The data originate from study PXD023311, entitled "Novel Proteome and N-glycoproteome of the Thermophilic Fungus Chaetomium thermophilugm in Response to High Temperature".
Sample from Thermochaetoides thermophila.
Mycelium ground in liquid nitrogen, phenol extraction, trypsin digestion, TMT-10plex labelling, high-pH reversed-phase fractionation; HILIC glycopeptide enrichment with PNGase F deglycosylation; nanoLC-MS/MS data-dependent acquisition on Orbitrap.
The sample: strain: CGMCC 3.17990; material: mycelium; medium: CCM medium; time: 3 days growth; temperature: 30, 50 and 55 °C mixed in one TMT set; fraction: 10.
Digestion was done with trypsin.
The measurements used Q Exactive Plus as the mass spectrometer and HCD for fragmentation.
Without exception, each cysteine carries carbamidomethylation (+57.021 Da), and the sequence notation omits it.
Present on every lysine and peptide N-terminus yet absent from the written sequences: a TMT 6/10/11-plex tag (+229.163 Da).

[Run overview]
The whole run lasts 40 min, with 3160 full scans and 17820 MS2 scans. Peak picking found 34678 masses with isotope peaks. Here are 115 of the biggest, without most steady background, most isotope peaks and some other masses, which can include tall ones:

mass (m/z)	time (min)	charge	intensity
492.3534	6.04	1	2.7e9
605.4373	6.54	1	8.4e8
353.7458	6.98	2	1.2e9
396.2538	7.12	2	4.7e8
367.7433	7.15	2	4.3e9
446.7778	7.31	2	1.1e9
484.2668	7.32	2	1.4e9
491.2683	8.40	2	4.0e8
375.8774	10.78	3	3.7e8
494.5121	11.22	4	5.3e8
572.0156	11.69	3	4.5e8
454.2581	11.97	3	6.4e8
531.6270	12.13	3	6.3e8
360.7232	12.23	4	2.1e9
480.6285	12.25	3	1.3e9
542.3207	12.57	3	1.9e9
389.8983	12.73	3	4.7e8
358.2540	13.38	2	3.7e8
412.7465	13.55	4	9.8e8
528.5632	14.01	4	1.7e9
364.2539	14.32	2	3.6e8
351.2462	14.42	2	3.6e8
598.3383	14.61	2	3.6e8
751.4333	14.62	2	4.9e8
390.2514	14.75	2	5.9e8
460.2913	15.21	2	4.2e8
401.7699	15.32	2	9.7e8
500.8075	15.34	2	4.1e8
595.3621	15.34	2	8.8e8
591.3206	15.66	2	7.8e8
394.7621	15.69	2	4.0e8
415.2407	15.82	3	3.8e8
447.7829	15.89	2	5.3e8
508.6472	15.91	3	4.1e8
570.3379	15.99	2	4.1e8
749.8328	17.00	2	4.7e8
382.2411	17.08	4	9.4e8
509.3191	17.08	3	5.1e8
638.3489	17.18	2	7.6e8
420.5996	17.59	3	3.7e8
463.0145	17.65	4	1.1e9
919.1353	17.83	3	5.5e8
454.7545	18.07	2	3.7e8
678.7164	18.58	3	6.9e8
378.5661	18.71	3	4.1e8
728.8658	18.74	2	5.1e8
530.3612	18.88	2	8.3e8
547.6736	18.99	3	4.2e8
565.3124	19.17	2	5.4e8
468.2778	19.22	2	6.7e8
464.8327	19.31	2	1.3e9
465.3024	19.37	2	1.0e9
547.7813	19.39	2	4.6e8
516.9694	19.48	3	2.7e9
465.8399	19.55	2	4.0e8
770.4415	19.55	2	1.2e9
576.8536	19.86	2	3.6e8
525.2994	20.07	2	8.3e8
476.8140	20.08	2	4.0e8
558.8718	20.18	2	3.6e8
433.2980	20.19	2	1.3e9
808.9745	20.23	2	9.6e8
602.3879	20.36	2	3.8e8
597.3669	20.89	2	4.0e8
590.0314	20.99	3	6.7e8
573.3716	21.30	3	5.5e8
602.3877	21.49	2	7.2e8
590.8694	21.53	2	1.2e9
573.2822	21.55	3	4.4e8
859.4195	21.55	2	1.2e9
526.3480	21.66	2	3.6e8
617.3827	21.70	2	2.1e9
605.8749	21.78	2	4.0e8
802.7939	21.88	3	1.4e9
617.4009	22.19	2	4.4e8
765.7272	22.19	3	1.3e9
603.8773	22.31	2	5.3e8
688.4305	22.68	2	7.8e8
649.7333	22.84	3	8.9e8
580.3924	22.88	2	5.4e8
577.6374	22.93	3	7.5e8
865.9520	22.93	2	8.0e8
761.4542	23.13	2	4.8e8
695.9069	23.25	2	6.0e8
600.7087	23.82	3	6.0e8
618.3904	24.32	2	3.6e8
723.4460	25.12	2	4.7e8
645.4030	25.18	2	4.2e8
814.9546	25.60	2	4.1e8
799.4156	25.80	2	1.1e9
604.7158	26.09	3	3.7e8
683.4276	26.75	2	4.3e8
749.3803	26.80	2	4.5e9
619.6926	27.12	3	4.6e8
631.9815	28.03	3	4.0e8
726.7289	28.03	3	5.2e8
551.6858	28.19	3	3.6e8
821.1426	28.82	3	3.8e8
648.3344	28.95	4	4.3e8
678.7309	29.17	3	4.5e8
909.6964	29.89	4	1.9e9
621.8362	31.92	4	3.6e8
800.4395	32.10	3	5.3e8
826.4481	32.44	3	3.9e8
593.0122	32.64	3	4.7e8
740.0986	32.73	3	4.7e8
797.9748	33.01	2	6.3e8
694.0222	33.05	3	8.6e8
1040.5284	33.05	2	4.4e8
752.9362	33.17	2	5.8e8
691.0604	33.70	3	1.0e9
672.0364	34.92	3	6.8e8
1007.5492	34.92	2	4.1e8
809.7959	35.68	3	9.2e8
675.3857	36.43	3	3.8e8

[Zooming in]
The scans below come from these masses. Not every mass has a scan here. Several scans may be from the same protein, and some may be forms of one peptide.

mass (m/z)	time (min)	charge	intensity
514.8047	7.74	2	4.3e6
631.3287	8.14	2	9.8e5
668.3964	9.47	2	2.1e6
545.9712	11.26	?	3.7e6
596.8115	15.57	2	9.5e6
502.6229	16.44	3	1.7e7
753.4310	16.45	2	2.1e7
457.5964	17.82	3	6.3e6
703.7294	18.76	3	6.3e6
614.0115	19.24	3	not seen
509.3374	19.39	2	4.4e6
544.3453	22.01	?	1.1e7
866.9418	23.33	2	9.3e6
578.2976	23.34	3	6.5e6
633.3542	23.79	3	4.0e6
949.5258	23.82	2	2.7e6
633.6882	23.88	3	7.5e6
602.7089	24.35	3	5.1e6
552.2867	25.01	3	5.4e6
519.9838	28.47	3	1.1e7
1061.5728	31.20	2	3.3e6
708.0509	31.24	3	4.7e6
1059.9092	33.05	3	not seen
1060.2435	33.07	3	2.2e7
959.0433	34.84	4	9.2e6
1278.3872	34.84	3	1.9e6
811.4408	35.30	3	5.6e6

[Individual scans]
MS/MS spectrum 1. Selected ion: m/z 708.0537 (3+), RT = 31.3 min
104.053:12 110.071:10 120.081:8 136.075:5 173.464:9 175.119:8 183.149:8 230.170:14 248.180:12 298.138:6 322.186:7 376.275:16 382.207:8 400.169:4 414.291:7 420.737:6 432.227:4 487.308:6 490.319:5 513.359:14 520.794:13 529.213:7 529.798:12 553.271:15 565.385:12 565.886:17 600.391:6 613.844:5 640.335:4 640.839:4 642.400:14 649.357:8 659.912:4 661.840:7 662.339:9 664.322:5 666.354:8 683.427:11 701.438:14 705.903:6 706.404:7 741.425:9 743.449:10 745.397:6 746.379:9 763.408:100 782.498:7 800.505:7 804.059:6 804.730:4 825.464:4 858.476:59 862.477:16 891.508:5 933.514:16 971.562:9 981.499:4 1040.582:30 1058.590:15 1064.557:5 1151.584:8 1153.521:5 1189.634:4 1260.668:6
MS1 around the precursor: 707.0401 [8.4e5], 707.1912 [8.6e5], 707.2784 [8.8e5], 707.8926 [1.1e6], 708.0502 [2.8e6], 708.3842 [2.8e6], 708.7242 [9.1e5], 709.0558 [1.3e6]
Identified fragments:
y1 +R	175.119
y5	553.271
y6 +L	666.354
y7 +P	763.408
y7^2+	382.207
y8 +V	862.477
y9 +A	933.514
y10 +M	1064.557
y11 +S	1151.584
b2 +AL	414.291
b3 +V	513.359
b4 +E	642.400
b5 +T	743.449
b6 +D	858.476
b7 +I	971.562
b8 +S	1058.590
b9 +M	1189.634
b10 +A	1260.668
y7-H2O	745.397
y7-NH3	746.379
b8-H2O	1040.582
imm. M	104.053
imm. Y	136.075
intact tag	230.170
Best match: ALVETDISMAVPLGTYGR
Confidence: 0.99

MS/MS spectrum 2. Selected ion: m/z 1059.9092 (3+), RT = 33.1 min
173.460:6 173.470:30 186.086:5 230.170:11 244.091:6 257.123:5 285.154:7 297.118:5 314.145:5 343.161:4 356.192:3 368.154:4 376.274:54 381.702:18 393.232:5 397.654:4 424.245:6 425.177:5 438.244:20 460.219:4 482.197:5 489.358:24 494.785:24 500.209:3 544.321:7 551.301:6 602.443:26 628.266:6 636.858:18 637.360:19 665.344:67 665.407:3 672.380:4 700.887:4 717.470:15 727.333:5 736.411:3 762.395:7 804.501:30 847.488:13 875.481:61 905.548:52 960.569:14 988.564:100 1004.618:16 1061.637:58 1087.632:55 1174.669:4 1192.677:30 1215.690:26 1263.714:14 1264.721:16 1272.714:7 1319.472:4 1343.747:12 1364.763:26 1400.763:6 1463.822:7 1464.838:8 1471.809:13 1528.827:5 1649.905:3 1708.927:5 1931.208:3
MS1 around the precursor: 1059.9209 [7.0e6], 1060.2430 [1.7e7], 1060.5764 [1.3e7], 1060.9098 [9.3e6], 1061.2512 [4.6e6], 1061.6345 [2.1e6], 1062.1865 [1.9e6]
Identified fragments:
y1 +K	376.274
y2 +L	489.358
y3 +L	602.443
y4 +D	717.470
y5 +S	804.501
y6 +T	905.548
y7 +V	1004.618
y8 +G	1061.637
y9 +M	1192.677
y10 +A	1263.714
y11 +T	1364.763
y12 +V	1463.822
y14 +GE	1649.905
b1 +Y	393.232
b3 +GT	551.301
b4 +N	665.344
b5 +P	762.395
b6 +L	875.481
b7 +I	988.564
b8 +V	1087.632
b9 +Q	1215.690
b10 +G	1272.714
b11 +A	1343.747
b12 +G	1400.763
b13 +A	1471.809
b14 +G	1528.827
y9-H2O	1174.669
a6	847.488
a7	960.569
int(QG)	186.086
int(GGE)	244.091
int(QGA)	257.123
int(VQG)	285.154
int(QGAG)	314.145
int(GGEV)	343.161
int(VQGA)	356.192
intact tag	230.170
y10 iso1	1264.721
Best match: YGTNPLIVQGAGAGGEVTAMGVTSDLLK
Confidence: 0.99

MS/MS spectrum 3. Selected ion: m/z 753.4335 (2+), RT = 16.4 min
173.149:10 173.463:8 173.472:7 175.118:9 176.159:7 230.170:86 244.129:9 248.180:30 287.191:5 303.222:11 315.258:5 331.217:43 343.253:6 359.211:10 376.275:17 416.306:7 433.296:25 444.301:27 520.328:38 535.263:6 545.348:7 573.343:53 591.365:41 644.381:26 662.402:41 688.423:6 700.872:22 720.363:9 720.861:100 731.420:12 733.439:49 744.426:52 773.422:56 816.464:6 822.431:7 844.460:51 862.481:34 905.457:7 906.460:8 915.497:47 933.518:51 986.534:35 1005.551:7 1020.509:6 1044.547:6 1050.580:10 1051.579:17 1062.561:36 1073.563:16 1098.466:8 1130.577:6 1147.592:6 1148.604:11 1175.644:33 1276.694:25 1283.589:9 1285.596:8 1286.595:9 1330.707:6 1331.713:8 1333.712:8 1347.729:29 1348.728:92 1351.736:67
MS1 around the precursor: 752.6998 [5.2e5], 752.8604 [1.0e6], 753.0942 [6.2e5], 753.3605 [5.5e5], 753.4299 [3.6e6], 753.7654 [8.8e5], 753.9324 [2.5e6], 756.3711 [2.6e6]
Identified fragments:
y1 +K	376.275
y2 +G	433.296
y3 +S	520.328
y4 +A	591.365
y5 +A	662.402
y6 +A	733.439
y7 +E	862.481
y8 +A	933.518
y9 +E	1062.561
y10 +L	1175.644
b1 +T	331.217
b2 +L	444.301
b3 +E	573.343
b4 +A	644.381
b5 +E	773.422
b6 +A	844.460
b7 +A	915.497
b8 +A	986.534
b9 +S	1073.563
b10 +G	1130.577
y9-H2O	1044.547
a1	303.222
a2	416.306
a3	545.348
a6	816.464
p-H2O^2+	744.426
intact tag	230.170
Best match: TLEAEAAASGK
Confidence: 0.99

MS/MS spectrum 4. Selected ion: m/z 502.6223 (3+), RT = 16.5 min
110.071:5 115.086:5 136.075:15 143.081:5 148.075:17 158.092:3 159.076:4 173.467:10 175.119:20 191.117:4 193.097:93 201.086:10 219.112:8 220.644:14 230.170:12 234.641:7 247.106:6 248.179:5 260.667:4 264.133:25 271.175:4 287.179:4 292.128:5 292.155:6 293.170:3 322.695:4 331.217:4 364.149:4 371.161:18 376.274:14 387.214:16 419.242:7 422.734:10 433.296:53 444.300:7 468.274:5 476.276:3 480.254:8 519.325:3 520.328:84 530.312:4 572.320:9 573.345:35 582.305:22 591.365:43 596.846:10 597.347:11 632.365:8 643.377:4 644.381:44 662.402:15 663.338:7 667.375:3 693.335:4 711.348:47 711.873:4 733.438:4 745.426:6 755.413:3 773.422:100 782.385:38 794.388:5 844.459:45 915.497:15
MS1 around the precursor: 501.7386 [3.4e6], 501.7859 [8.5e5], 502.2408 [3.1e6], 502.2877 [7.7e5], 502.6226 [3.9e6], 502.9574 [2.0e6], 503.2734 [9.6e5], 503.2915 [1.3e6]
Same neutral mass as scan 3, in a different charge state and at about the same time. Shared peaks include that scan's b6, b7, y1, y2, y3, y4, y5 and y6.
Identified fragments:
y1 +K	376.274
y2 +G	433.296
y3 +S	520.328
y3^2+	260.667
y4 +A	591.365
y5 +A	662.402
y6 +A	733.438
b1 +T	331.217
b2 +L	444.300
b3 +E	573.345
b4 +A	644.381
b5 +E	773.422
b6 +A	844.459
b7 +A	915.497
y4-H2O^2+	287.179
b5-H2O	755.413
a5	745.426
int(AA-CO)	115.086
int(AA)	143.081
int(AS)	159.076
int(EA)	201.086
intact tag	230.170
Best match: TLEAEAAASGK
Confidence: 0.99

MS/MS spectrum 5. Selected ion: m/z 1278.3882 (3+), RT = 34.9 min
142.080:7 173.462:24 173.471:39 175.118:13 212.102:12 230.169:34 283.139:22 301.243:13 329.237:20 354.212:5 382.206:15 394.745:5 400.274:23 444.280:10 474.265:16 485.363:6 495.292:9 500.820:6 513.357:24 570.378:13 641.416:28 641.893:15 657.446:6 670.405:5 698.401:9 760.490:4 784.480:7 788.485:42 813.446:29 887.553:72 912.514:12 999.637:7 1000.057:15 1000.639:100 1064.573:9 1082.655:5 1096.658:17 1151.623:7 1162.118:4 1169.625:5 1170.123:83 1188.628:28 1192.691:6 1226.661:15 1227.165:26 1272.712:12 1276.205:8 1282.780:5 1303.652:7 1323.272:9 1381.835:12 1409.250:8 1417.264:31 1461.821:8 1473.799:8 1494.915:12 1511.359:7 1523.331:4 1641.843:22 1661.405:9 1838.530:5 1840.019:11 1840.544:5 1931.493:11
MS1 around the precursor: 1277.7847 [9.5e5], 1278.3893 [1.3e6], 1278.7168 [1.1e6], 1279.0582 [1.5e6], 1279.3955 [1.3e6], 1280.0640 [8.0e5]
Identified fragments:
y1 +R	175.118
y4 +AVE	474.265
y7 +PLE	813.446
y8 +V	912.514
y10 +FE	1188.628
y11 +D	1303.652
y14 +PLQ	1641.843
y15^2+ +K	1000.057
y16^2+ +E	1064.573
y18^2+ +PN	1170.123
y19^2+ +I	1226.661
y20^2+ +V	1276.205
y23^2+ +PNA	1417.264
y24^2+ +L	1473.799
y25^2+ +V	1523.331
b1 +V	329.237
b2 +A	400.274
b3 +L	513.357
b4 +G	570.378
b5 +A	641.416
b6 +F	788.485
b7 +V	887.553
b8 +L	1000.639
b11 +PNA	1282.780
b12 +V	1381.835
b13 +I	1494.915
b17^2+	1096.658
b21^2+	1323.272
a1	301.243
a3	485.363
a6	760.490
p-NH3^3+	1272.712
int(PN)	212.102
int(PNA)	283.139
int(PNAV)	382.206
int(PNAVI)	495.292
int(PNEK)	698.401
intact tag	230.169
y19^2+ iso1	1227.165
Best match: VALGAFVLPNAVIPNEKPLQDFEVPLEAVER
Confidence: 0.99

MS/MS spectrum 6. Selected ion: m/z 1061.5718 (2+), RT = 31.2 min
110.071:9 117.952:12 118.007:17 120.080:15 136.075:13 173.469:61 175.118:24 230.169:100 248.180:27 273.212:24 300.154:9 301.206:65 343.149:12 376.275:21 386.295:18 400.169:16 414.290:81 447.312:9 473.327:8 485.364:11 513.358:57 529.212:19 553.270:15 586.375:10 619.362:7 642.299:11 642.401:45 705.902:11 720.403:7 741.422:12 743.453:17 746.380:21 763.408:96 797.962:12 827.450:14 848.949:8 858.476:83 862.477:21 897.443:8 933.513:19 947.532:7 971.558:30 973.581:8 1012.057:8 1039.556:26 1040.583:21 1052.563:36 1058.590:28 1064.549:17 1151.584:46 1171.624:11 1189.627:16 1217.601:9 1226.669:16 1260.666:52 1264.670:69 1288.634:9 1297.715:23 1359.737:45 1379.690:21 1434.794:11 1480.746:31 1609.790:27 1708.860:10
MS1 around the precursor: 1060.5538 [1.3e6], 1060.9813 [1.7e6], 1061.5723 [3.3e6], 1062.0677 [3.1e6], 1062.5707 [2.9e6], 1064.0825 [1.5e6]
The same neutral mass as scan 1, in a different charge state and at about the same time. Recurring here: scan 1's b10, y1, y5, y7, y8, y9, y10 and y11.
Identified fragments:
y1 +R	175.118
y5	553.270
y7 +PL	763.408
y8 +V	862.477
y9 +A	933.513
y10 +M	1064.549
y11 +S	1151.584
y12 +I	1264.670
y13 +D	1379.690
y14 +T	1480.746
y15 +E	1609.790
y16 +V	1708.860
b1 +A	301.206
b2 +L	414.290
b3 +V	513.358
b4 +E	642.401
b5 +T	743.453
b6 +D	858.476
b7 +I	971.558
b8 +S	1058.590
b9 +M	1189.627
b10 +A	1260.666
b11 +V	1359.737
y7-NH3	746.380
b8-H2O	1040.583
b9-H2O	1171.624
a1	273.212
a2	386.295
a3	485.364
p-H2O^2+	1052.563
imm. Y	136.075
intact tag	230.169
Best match: ALVETDISMAVPLGTYGR
Confidence: 0.99

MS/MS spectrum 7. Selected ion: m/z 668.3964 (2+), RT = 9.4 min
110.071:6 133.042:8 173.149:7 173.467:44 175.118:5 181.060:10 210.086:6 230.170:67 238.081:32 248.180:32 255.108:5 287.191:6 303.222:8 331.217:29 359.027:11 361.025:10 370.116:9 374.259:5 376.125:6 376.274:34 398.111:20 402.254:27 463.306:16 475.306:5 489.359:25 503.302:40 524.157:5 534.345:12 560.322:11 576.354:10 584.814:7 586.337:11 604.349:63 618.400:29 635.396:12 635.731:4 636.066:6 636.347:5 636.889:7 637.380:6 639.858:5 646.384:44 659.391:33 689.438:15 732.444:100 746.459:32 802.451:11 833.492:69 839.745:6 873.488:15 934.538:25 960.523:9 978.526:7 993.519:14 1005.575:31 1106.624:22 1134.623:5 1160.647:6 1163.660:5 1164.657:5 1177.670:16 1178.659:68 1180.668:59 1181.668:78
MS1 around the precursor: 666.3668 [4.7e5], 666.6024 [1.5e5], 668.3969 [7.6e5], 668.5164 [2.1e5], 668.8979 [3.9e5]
Identified fragments:
y1 +K	376.274
y2 +S	463.306
y3 +A	534.345
y4 +T	635.396
y5 +P	732.444
y6 +T	833.492
y7 +T	934.538
y8 +A	1005.575
b1 +T	331.217
b2 +A	402.254
b3 +T	503.302
b4 +T	604.349
b6 +PT	802.451
b7 +A	873.488
b8 +S	960.523
b4-H2O	586.337
a1	303.222
a2	374.259
a3	475.306
a4	576.354
p-H2O^2+	659.391
intact tag	230.170
Best match: TATTPTASK
Confidence: 0.99

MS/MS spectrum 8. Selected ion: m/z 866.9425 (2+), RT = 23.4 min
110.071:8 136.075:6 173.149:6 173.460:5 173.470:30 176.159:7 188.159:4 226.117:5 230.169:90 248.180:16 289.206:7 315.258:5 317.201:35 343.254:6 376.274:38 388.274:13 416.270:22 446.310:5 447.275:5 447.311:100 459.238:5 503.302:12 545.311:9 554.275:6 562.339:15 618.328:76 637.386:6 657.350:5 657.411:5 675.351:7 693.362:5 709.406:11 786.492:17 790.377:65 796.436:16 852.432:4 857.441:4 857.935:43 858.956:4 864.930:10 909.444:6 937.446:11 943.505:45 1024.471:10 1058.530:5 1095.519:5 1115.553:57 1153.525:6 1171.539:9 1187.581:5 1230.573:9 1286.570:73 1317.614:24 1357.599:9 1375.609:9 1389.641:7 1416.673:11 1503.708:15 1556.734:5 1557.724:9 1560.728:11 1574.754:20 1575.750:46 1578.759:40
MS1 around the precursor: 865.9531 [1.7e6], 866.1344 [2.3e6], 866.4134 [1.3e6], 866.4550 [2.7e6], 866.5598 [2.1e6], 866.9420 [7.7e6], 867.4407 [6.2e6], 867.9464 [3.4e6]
Identified fragments:
y1 +K	376.274
y2 +A	447.311
y3 +D	562.339
y4 +F	709.406
y5 +S	796.436
y6 +F	943.505
y7 +D	1058.530
y8 +G	1115.553
y9 +N[Deamidated]	1230.573
y10 +S	1317.614
y11 +V	1416.673
b1 +S	317.201
b2 +V	416.270
b3 +S	503.302
b4 +N[Deamidated]	618.328
b5 +G	675.351
b6 +D	790.377
b7 +F	937.446
b8 +S	1024.471
b9 +F	1171.539
b10 +D	1286.570
b11 +A	1357.599
y3-NH3	545.311
b9-H2O	1153.525
a1	289.206
a2	388.274
a7	909.444
p-H2O^2+	857.935
intact tag	230.169
Best match: SVSN[Deamidated]GDFSFDAK
Confidence: 0.99

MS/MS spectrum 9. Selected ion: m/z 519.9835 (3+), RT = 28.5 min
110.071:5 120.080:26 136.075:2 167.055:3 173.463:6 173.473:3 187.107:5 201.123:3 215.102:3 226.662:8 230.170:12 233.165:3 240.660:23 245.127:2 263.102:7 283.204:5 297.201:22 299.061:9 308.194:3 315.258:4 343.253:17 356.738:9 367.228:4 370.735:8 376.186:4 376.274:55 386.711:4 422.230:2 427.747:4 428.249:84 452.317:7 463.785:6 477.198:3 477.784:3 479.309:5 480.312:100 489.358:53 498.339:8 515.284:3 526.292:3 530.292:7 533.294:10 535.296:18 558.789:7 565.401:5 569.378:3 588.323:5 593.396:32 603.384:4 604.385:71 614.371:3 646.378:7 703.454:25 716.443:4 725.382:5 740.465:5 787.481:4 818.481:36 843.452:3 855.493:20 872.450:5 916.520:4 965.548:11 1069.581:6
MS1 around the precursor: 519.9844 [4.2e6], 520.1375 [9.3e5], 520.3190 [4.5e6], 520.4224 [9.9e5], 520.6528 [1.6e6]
Identified fragments:
y1 +K	376.274
y2 +I	489.358
y3 +D	604.385
y4 +V	703.454
y5 +D	818.481
y6 +F	965.548
b1 +I	343.253
b2 +H	480.312
b2^2+	240.660
b3 +L	593.396
b3^2+	297.201
b4 +F	740.465
b4^2+	370.735
b5 +D	855.493
b5^2+	428.249
b6^2+ +V	477.784
b7 +D	1069.581
b7^2+	535.296
b7-H2O^2+	526.292
a1	315.258
a2	452.317
a3	565.401
int(DV-CO)	187.107
int(DV)	215.102
int(FD)	263.102
int(LFD)	376.186
int(FDVD)	477.198
imm. H	110.071
imm. F	120.080
intact tag	230.170
Best match: IHLFDVDIK
Confidence: 0.99
Likely interfering peptide: HYIEAFAPLLR (3+), giving y4 498.339, b2 530.292, y5 569.378, y6 716.443, y7 787.481, b5 843.452, y8 916.520

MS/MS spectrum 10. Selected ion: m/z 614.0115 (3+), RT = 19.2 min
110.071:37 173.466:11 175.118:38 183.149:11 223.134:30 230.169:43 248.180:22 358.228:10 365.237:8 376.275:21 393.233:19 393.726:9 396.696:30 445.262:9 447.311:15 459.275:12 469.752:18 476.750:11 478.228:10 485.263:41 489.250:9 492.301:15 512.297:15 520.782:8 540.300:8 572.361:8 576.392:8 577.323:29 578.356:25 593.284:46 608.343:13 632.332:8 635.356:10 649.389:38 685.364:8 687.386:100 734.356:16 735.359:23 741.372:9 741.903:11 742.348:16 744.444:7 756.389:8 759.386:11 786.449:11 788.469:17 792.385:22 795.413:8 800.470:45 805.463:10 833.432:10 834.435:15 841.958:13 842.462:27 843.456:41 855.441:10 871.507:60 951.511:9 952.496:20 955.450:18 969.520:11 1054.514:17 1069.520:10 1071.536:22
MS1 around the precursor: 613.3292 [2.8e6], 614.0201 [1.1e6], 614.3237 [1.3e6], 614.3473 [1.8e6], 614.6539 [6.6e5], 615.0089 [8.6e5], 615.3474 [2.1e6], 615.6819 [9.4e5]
Identified fragments:
y1 +R	175.118
y3 +NR	445.262
y3^2+	223.134
y7	759.386
y9 +PL	969.520
y9^2+	485.263
y10^2+ +A	520.782
y11^2+ +L	577.323
y14^2+ +TID	741.903
b1 +Q	358.228
b2 +T	459.275
b3 +I	572.361
b4 +D	687.386
b5 +L	800.470
b6 +A	871.507
y7-H2O	741.372
y8-NH3	855.441
y9-H2O	951.511
y9-NH3	952.496
y9-NH3^2+	476.750
intact tag	230.169
Best match: QTIDLAPLGAADNRR
Confidence: 0.99

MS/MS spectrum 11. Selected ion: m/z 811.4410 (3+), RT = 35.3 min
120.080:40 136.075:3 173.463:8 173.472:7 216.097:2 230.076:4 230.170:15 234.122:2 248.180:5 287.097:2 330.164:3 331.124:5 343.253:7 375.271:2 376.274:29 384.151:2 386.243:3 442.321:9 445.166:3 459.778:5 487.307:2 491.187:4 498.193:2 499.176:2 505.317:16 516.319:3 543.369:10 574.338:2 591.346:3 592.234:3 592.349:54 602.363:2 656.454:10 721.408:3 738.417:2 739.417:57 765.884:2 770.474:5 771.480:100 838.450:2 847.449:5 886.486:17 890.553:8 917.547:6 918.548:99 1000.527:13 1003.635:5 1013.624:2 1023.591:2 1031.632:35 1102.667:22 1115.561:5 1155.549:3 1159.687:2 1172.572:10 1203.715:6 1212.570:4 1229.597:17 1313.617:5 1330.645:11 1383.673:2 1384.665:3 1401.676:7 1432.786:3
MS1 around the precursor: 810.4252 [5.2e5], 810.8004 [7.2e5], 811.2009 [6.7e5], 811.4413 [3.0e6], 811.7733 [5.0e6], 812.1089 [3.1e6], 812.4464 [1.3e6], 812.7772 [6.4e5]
Identified fragments:
y1 +K	376.274
y2 +E	505.317
y3 +S	592.349
y4 +F	739.417
y5 +F	886.486
y6 +N	1000.527
y7 +D	1115.561
y8 +G	1172.572
y9 +G	1229.597
y10 +T	1330.645
y11 +A	1401.676
b1 +I	343.253
b2 +V	442.321
b3 +T	543.369
b4 +L	656.454
b5 +D	771.480
b6 +F	918.548
b7 +I	1031.632
b8 +A	1102.667
b9 +T	1203.715
b12 +GGD	1432.786
y2-H2O	487.307
y3-H2O	574.338
y4-H2O	721.408
y8-NH3	1155.549
y9-NH3	1212.570
y10-NH3	1313.617
y11-H2O	1383.673
y11-NH3	1384.665
b7-H2O	1013.624
a6	890.553
a7	1003.635
int(TGG)	216.097
int(DN)	230.076
int(GDN)	287.097
int(TLD)	330.164
int(TGGD)	331.124
imm. F	120.080
intact tag	230.170
Best match: IVTLDFIATGGDNFFSEK
Confidence: 0.99

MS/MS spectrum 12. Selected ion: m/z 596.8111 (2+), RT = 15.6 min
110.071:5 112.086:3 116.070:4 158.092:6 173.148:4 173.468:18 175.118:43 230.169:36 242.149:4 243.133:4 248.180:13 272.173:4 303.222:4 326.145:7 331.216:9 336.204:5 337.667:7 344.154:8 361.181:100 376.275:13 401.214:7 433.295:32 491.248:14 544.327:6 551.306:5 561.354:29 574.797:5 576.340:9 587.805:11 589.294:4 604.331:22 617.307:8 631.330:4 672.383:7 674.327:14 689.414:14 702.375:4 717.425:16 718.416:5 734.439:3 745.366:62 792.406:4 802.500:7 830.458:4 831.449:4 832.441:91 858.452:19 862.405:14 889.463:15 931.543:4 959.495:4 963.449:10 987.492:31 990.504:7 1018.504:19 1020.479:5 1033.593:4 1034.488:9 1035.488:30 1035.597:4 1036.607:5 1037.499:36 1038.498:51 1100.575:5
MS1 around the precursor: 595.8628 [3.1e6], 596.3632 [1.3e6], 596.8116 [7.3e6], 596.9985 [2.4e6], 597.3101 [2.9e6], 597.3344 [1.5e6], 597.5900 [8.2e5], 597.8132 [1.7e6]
Identified fragments:
y1 +R	175.118
y3 +GE	361.181
y5 +LN[Deamidated]	589.294
y6 +I	702.375
y7 +C	862.405
b1 +T	331.216
b2 +C	491.248
b3 +I	604.331
b5 +LN[Deamidated]	832.441
b6 +G	889.463
b7 +E	1018.504
y1-NH3	158.092
y3-NH3	344.154
a1	303.222
a3	576.340
a7	990.504
p-H2O^2+	587.805
imm. R-NH3	112.086
intact tag	230.169
Best match: TCILN[Deamidated]GER
Confidence: 0.99

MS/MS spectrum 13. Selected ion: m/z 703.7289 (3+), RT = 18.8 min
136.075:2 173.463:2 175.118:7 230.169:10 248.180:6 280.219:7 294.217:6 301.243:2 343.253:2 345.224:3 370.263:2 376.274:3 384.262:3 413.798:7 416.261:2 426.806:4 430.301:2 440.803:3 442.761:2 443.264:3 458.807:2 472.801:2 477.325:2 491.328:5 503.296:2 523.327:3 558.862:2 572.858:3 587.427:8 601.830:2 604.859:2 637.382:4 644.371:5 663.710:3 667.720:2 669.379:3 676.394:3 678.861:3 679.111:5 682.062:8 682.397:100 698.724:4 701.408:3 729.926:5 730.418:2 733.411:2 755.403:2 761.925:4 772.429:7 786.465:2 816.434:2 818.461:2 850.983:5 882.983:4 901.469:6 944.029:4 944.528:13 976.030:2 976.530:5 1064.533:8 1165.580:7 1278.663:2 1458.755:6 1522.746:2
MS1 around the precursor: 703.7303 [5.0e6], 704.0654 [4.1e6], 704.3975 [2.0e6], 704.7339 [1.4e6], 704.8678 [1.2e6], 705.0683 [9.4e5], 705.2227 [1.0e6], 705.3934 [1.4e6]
Identified fragments:
y1 +R	175.118
y3 +VA	345.224
y6 +GLE	644.371
y7 +Q	772.429
y8 +E	901.469
y9 +Y	1064.533
y10 +T	1165.580
y11 +I	1278.663
y13 +PM[Oxidation]	1522.746
b1 +K	587.427
b1^2+	294.217
b3^2+ +PM[Oxidation]	416.261
b4^2+ +I	472.801
b5^2+ +T	523.327
b6^2+ +Y	604.859
b7^2+ +E	669.379
b8^2+ +Q	733.411
b9^2+ +G	761.925
b10^2+ +L	818.461
b11^2+ +E	882.983
y7-NH3	755.403
y13-CH4SO	1458.755
p-CH4SO^3+	682.397
imm. Y	136.075
intact tag	230.169
Best match: KPM[Oxidation]ITYEQGLEVAR
Confidence: 0.99

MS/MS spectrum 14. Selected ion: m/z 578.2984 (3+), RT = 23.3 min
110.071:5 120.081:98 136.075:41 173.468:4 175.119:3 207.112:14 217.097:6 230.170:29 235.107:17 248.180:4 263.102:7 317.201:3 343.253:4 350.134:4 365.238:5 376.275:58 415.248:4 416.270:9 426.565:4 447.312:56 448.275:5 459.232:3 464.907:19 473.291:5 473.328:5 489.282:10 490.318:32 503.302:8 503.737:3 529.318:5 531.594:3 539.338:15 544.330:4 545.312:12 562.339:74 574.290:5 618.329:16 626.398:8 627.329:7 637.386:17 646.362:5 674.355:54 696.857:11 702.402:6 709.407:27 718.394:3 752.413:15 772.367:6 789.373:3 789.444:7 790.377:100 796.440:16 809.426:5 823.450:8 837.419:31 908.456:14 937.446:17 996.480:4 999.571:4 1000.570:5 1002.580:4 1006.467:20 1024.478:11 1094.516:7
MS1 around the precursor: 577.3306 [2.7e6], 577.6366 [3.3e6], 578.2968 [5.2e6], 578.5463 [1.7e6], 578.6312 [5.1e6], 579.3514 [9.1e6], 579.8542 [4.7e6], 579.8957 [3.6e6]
Same neutral mass as scan 8, at another charge and at about the same time. The peaks in common include scan 8's b6, b7, b8, y1, y2, y3, y4 and y5.
Identified fragments:
y1 +K	376.275
y2 +A	447.312
y3 +D	562.339
y4 +F	709.407
y5 +S	796.440
b1 +S	317.201
b2 +V	416.270
b3 +S	503.302
b4 +N[Deamidated]	618.329
b6 +GD	790.377
b7 +F	937.446
b8 +S	1024.478
y3-H2O	544.330
y3-NH3	545.312
b6-H2O	772.367
b8-H2O	1006.467
a8	996.480
int(FS-CO)	207.112
int(FS-H2O)	217.097
int(FS)	235.107
int(DF)	263.102
int(DFS)	350.134
imm. F	120.081
intact tag	230.170
Best match: SVSN[Deamidated]GDFSFDAK
Confidence: 0.99

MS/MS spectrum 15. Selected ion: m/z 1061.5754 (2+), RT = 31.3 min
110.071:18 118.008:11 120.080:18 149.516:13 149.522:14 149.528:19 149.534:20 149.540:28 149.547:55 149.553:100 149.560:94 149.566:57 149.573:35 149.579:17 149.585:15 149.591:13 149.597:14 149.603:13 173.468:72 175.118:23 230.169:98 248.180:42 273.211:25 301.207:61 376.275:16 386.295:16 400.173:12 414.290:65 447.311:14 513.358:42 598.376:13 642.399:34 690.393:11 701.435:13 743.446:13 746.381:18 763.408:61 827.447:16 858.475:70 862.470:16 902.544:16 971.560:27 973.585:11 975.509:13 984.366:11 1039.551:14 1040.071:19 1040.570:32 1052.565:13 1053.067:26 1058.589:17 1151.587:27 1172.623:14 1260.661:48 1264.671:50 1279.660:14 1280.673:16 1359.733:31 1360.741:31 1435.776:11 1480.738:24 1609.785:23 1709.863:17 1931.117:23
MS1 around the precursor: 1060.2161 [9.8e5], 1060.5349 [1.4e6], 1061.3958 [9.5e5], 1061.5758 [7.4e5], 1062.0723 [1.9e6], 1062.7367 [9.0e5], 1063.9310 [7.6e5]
The same neutral mass as scan 1, in a different charge state and at about the same time. Recurring here: that scan's b6, b7, b8, b10, y1, y7, y8 and y11.
Identified fragments:
y1 +R	175.118
y7	763.408
y8 +V	862.470
y11 +SMA	1151.587
y12 +I	1264.671
y14 +TD	1480.738
y15 +E	1609.785
b1 +A	301.207
b2 +L	414.290
b3 +V	513.358
b4 +E	642.399
b5 +T	743.446
b6 +D	858.475
b7 +I	971.560
b8 +S	1058.589
b10 +MA	1260.661
b11 +V	1359.733
y7-NH3	746.381
b8-H2O	1040.570
a1	273.211
a2	386.295
p-H2O^2+	1052.565
p-NH3^2+	1053.067
intact tag	230.169
b11 iso1	1360.741
Best match: ALVETDISMAVPLGTYGR
Confidence: 0.99

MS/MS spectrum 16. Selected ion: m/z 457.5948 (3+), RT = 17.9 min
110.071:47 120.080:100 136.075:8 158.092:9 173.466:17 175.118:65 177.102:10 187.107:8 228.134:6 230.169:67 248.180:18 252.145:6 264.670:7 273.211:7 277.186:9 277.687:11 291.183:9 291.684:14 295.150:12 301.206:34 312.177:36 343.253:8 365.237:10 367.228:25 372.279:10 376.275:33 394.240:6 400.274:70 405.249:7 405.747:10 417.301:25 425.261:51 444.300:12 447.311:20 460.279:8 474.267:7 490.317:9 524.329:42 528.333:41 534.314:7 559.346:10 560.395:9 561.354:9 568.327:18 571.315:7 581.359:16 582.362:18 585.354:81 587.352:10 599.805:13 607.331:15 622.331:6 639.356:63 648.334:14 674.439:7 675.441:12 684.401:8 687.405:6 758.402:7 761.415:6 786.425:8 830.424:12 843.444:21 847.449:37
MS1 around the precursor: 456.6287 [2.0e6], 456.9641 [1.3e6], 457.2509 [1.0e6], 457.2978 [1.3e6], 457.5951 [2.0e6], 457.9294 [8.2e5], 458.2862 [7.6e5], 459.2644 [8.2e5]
Identified fragments:
y1 +R	175.118
y2 +H	312.177
y3 +I	425.261
y4 +V	524.329
y5 +D	639.356
y6 +F	786.425
y7 +G	843.444
b1 +A	301.206
b2 +V	400.274
b3 +Q	528.333
b4 +G	585.354
b6 +FD	847.449
y1-NH3	158.092
y2-NH3	295.150
y5-NH3	622.331
b4-NH3	568.327
b6-NH3	830.424
a1	273.211
a2	372.279
int(VQ)	228.134
imm. H	110.071
imm. F	120.080
intact tag	230.169
Best match: AVQGFDVIHR
Confidence: 0.99

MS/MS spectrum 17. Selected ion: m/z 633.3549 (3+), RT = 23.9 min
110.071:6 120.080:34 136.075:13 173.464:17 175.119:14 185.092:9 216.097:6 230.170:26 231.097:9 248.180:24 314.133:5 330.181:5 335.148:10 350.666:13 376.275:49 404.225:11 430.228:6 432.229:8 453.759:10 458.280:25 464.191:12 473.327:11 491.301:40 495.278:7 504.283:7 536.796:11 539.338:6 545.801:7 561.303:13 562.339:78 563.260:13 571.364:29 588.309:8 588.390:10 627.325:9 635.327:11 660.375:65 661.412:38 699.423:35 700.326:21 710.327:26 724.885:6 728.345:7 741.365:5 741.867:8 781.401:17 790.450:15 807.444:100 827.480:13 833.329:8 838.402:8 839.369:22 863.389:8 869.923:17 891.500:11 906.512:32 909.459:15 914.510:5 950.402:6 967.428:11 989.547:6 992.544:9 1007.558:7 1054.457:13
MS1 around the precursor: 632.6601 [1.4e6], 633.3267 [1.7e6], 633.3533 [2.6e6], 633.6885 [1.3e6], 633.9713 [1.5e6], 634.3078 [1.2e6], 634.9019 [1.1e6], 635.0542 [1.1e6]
Identified fragments:
y1 +K	376.275
y2 +D	491.301
y3 +A	562.339
y4 +V	661.412
y5 +E	790.450
y6 +T	891.500
y7 +T	992.544
b3 +TTE	561.303
b4 +V	660.375
b5 +F	807.444
b6 +V	906.512
b7 +T	1007.558
b7-H2O	989.547
int(TE)	231.097
imm. F	120.080
intact tag	230.170
Best match: TTEVFVTTEVADK
Confidence: 0.99

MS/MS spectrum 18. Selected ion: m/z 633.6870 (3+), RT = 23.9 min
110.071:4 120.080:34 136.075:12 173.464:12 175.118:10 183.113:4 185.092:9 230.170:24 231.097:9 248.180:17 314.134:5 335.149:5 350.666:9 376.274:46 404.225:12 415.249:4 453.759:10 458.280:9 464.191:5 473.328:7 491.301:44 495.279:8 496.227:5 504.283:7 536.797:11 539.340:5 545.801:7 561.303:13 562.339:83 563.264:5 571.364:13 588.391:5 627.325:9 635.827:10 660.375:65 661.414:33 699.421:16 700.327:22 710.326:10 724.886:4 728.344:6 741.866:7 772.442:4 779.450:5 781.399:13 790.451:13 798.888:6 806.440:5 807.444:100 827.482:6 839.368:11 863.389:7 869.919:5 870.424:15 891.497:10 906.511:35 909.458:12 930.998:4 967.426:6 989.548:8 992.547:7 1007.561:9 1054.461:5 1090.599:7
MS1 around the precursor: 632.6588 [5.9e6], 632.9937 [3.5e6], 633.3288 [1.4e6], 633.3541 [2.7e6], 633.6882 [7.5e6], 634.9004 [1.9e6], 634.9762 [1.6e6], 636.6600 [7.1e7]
Identified fragments:
y1 +K	376.274
y2 +D	491.301
y3 +A	562.339
y4 +V	661.414
y5 +E	790.451
y6 +T	891.497
y7 +T	992.547
b3 +TTE	561.303
b4 +V	660.375
b5 +F	807.444
b6 +V	906.511
b7 +T	1007.561
y5-H2O	772.442
b7-H2O	989.548
b8-H2O	1090.599
a5	779.450
int(TE)	231.097
imm. F	120.080
intact tag	230.170
Best match: TTEVFVTTEVADK isolated at M+1
Confidence: 0.99

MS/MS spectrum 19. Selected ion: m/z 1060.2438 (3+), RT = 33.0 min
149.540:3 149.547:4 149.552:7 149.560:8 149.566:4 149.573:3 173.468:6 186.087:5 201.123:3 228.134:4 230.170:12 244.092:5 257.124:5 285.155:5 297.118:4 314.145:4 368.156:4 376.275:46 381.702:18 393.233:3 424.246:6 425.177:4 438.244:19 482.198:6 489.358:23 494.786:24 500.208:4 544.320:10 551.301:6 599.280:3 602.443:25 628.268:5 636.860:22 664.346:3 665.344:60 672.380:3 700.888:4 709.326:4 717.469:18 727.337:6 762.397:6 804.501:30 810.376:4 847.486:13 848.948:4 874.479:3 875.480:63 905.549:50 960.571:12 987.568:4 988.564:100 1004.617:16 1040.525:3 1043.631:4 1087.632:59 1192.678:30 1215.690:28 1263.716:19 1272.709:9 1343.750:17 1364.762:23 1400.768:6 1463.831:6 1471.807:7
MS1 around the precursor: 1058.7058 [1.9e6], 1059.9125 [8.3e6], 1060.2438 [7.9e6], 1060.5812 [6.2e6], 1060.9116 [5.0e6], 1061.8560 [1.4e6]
Identified fragments:
y1 +K	376.275
y2 +L	489.358
y3 +L	602.443
y4 +D	717.469
y5 +S	804.501
y6 +T	905.549
y7 +V	1004.617
y9 +MG	1192.678
y10 +A	1263.716
y11 +T	1364.762
y12 +V	1463.831
b1 +Y	393.233
b3 +GT	551.301
b4 +N	665.344
b5 +P	762.397
b6 +L	875.480
b7 +I	988.564
b8 +V	1087.632
b9 +Q	1215.690
b10 +G	1272.709
b11 +A	1343.750
b12 +G	1400.768
b13 +A	1471.807
y8-H2O	1043.631
a6	847.486
a7	960.571
int(QG)	186.087
int(VT)	201.123
int(VQ)	228.134
int(GGE)	244.092
int(QGA)	257.124
int(VQG)	285.155
int(QGAG)	314.145
intact tag	230.170
Best match: YGTNPLIVQGAGAGGEVTAMGVTSDLLK isolated at M+1
Confidence: 0.99

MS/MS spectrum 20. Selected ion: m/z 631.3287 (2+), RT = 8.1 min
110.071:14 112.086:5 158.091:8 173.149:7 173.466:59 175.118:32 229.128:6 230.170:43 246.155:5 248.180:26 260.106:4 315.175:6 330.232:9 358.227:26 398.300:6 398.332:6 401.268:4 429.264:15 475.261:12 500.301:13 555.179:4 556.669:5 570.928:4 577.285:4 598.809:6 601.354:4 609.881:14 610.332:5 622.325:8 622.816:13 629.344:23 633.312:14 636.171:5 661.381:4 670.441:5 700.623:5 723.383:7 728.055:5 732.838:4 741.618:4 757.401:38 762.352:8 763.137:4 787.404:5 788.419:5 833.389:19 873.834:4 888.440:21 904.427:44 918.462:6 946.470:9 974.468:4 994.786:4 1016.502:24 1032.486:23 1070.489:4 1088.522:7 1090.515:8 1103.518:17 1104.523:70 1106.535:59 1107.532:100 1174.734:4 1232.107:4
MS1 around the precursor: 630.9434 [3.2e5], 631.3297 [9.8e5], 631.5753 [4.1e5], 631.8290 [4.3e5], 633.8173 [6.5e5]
Identified fragments:
y1 +R	175.118
y2 +A	246.155
y5 +QMQ	633.312
y6 +E	762.352
y7 +A	833.389
y8 +A	904.427
b1 +Q	358.227
b2 +A	429.264
b3 +A	500.301
b4 +E	629.344
b5 +Q	757.401
b6 +M	888.440
b7 +Q	1016.502
y1-NH3	158.091
y2-NH3	229.128
a1	330.232
a2	401.268
p-H2O^2+	622.325
p-NH3^2+	622.816
imm. R-NH3	112.086
intact tag	230.170
Best match: QAAEQMQAR
Confidence: 0.99

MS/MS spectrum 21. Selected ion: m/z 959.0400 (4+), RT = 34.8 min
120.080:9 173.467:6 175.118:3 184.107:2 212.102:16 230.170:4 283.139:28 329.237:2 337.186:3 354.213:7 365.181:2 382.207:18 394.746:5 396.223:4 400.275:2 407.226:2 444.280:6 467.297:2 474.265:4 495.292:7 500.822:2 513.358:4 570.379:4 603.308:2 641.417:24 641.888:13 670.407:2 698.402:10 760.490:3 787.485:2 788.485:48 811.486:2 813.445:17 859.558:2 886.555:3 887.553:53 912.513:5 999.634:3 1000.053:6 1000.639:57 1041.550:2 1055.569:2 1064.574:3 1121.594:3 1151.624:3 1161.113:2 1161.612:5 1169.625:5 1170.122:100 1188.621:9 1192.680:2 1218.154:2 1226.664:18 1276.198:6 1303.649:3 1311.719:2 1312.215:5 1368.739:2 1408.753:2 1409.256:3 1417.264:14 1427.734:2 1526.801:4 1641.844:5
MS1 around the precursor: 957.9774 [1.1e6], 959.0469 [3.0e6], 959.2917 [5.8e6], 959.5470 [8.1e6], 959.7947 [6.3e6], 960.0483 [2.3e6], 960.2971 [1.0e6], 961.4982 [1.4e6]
Same neutral mass as scan 5, in a different charge state and at about the same time. The peaks in common include scan 5's y11, y14, y15^2+, y16^2+, y18^2+, y19^2+, y20^2+ and y23^2+.
Identified fragments:
y1 +R	175.118
y4 +AVE	474.265
y5 +E	603.308
y7 +PL	813.445
y7^2+	407.226
y8 +V	912.513
y9 +E	1041.550
y10 +F	1188.621
y11 +D	1303.649
y14 +PLQ	1641.844
y15^2+ +K	1000.053
y16^2+ +E	1064.574
y17^2+ +N	1121.594
y18^2+ +P	1170.122
y19^2+ +I	1226.664
y20^2+ +V	1276.198
y21^2+ +A	1311.719
y22^2+ +N	1368.739
y23^2+ +P	1417.264
b1 +V	329.237
b2 +A	400.275
b3 +L	513.358
b4 +G	570.379
b5 +A	641.417
b6 +F	788.485
b7 +V	887.553
b8 +L	1000.639
y16-H2O^2+	1055.569
y18-H2O^2+	1161.113
y18-NH3^2+	1161.612
y19-NH3^2+	1218.154
y23-NH3^2+	1408.753
a6	760.490
a7	859.558
int(PN-CO)	184.107
int(PN)	212.102
int(PNA)	283.139
int(PNAV)	382.207
int(LPNA)	396.223
int(PNAVI)	495.292
int(PNEK)	698.402
imm. F	120.080
intact tag	230.170
y21^2+ iso1	1312.215
y23-NH3^2+ iso1	1409.256
Best match: VALGAFVLPNAVIPNEKPLQDFEVPLEAVER
Confidence: 0.99

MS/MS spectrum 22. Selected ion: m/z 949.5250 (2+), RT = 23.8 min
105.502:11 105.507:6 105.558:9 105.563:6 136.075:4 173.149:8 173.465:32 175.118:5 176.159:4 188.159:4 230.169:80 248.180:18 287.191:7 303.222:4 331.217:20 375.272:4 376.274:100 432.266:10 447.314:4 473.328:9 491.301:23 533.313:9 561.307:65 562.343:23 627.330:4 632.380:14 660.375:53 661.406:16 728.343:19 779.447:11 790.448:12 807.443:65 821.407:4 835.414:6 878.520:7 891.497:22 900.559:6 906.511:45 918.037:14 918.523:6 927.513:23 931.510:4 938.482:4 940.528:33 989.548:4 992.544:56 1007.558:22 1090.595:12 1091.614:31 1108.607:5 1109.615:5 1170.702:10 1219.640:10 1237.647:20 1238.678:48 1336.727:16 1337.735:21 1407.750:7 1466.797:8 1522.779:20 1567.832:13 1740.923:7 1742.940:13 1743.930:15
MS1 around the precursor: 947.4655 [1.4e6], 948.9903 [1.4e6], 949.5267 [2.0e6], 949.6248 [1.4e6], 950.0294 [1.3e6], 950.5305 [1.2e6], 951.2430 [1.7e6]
Same neutral mass as scan 17, at another charge and at about the same time. Recurring here: that scan's b7, y1, y2, y3, y4, y5, y6 and y7.
Identified fragments:
y1 +K	376.274
y2 +D	491.301
y3 +A	562.343
y4 +V	661.406
y5 +E	790.448
y6 +T	891.497
y7 +T	992.544
y8 +V	1091.614
y9 +F	1238.678
y11 +EV	1466.797
y12 +T	1567.832
b1 +T	331.217
b2 +T	432.266
b3 +E	561.307
b4 +V	660.375
b5 +F	807.443
b6 +V	906.511
b7 +T	1007.558
b8 +T	1108.607
b9 +E	1237.647
b10 +V	1336.727
b11 +A	1407.750
b12 +D	1522.779
b7-H2O	989.548
b8-H2O	1090.595
b9-H2O	1219.640
a1	303.222
a3	533.313
a4	632.380
a5	779.447
a6	878.520
p-H2O^2+	940.528
intact tag	230.169
b8 iso1	1109.615
b10 iso1	1337.735
Best match: TTEVFVTTEVADK
Confidence: 0.99

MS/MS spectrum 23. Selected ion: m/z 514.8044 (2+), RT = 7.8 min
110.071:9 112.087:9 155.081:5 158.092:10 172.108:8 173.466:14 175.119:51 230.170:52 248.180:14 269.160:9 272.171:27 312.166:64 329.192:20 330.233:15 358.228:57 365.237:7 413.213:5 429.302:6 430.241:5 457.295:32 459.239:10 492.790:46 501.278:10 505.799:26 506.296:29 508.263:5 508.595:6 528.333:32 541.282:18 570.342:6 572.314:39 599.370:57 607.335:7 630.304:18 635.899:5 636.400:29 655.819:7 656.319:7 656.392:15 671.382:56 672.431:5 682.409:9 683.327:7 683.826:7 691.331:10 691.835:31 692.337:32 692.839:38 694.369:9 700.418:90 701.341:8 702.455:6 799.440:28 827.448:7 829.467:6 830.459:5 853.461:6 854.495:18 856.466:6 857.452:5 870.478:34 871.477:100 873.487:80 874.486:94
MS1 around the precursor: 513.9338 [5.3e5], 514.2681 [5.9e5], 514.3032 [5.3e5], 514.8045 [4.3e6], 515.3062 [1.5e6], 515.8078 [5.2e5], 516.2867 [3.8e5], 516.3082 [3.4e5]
Identified fragments:
y1 +R	175.119
y3 +PG	329.192
y4 +T	430.241
y5 +A	501.278
y6 +A	572.314
y7 +V	671.382
b1 +Q	358.228
b2 +V	457.295
b3 +A	528.333
b4 +A	599.370
b5 +T	700.418
b7 +PG	854.495
y1-NH3	158.092
y3-NH3	312.166
y4-NH3	413.213
b5-H2O	682.409
a1	330.233
a2	429.302
p-H2O^2+	505.799
p-NH3^2+	506.296
int(PG)	155.081
imm. R-NH3	112.087
intact tag	230.170
Best match: QVAATPGR
Confidence: 0.99

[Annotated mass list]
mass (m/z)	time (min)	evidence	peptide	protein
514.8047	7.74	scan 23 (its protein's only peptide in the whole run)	QVAATPGR	Uncharacterized protein (G0SDE4) (rests on one peptide)
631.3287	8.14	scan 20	QAAEQMQAR	Translocation protein SEC62 (G0S8L3)
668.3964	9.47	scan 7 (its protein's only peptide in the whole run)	TATTPTASK	chitin synthase (G0S3N9) (rests on one peptide)
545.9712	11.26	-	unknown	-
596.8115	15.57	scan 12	TCILN[Deamidated]GER	Translocation protein SEC62 (G0S8L3)
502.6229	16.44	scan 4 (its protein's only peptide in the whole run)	TLEAEAAASGK	Uncharacterized protein (G0RYE8) (rests on one peptide)
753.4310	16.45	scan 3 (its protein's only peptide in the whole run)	TLEAEAAASGK	Uncharacterized protein (G0RYE8) (rests on one peptide)
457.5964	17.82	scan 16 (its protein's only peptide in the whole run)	AVQGFDVIHR	Peptidyl-prolyl cis-trans isomerase-like 1 (G0SES0) (rests on one peptide)
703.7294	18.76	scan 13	KPM[Oxidation]ITYEQGLEVAR	GTP-binding protein RHO3 (G0RZ01)
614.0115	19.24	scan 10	QTIDLAPLGAADNRR	Receptor-like protein (G0SGX7)
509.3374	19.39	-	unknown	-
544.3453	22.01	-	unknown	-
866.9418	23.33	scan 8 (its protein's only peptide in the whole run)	SVSN[Deamidated]GDFSFDAK	GOLD domain-containing protein (G0SCQ4) (rests on one peptide)
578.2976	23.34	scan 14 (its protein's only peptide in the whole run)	SVSN[Deamidated]GDFSFDAK	GOLD domain-containing protein (G0SCQ4) (rests on one peptide)
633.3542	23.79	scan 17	TTEVFVTTEVADK	Receptor-like protein (G0SGX7)
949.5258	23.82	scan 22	TTEVFVTTEVADK	Receptor-like protein (G0SGX7)
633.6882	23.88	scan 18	TTEVFVTTEVADK isolated at M+1	Receptor-like protein (G0SGX7)
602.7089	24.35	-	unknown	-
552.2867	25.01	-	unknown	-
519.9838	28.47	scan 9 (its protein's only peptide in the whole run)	IHLFDVDIK	Nitrilase-like protein (G0S9F5) (rests on one peptide)
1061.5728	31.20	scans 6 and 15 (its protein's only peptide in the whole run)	ALVETDISMAVPLGTYGR	Deoxyuridine 5'-triphosphate nucleotidohydrolase (G0SF72) (rests on one peptide)
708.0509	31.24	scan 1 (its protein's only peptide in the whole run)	ALVETDISMAVPLGTYGR	Deoxyuridine 5'-triphosphate nucleotidohydrolase (G0SF72) (rests on one peptide)
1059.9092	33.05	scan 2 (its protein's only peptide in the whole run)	YGTNPLIVQGAGAGGEVTAMGVTSDLLK	Homoserine dehydrogenase (G0S8X8) (rests on one peptide)
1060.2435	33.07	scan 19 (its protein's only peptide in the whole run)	YGTNPLIVQGAGAGGEVTAMGVTSDLLK isolated at M+1	Homoserine dehydrogenase (G0S8X8) (rests on one peptide)
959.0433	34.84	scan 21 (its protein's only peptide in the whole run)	VALGAFVLPNAVIPNEKPLQDFEVPLEAVER	Endonuclease (G0SHB9) (rests on one peptide)
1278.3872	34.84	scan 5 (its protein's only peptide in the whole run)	VALGAFVLPNAVIPNEKPLQDFEVPLEAVER	Endonuclease (G0SHB9) (rests on one peptide)
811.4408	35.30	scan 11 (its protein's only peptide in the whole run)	IVTLDFIATGGDNFFSEK	5'-nucleotidase-like protein (G0SFT2) (rests on one peptide)

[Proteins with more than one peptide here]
- Scans 10, 17, 18 and 22: 2 peptides of Receptor-like protein (CTHT_0067930, G0SGX7, Chaetomium thermophilum). These scans cover residues 246-273 of its 546 residues.
- Scans 12 and 20: 2 peptides of Translocation protein SEC62 (CTHT_0038490, G0S8L3, Chaetomium thermophilum). These scans cover residues 68-76 and 163-170 of its 423 residues.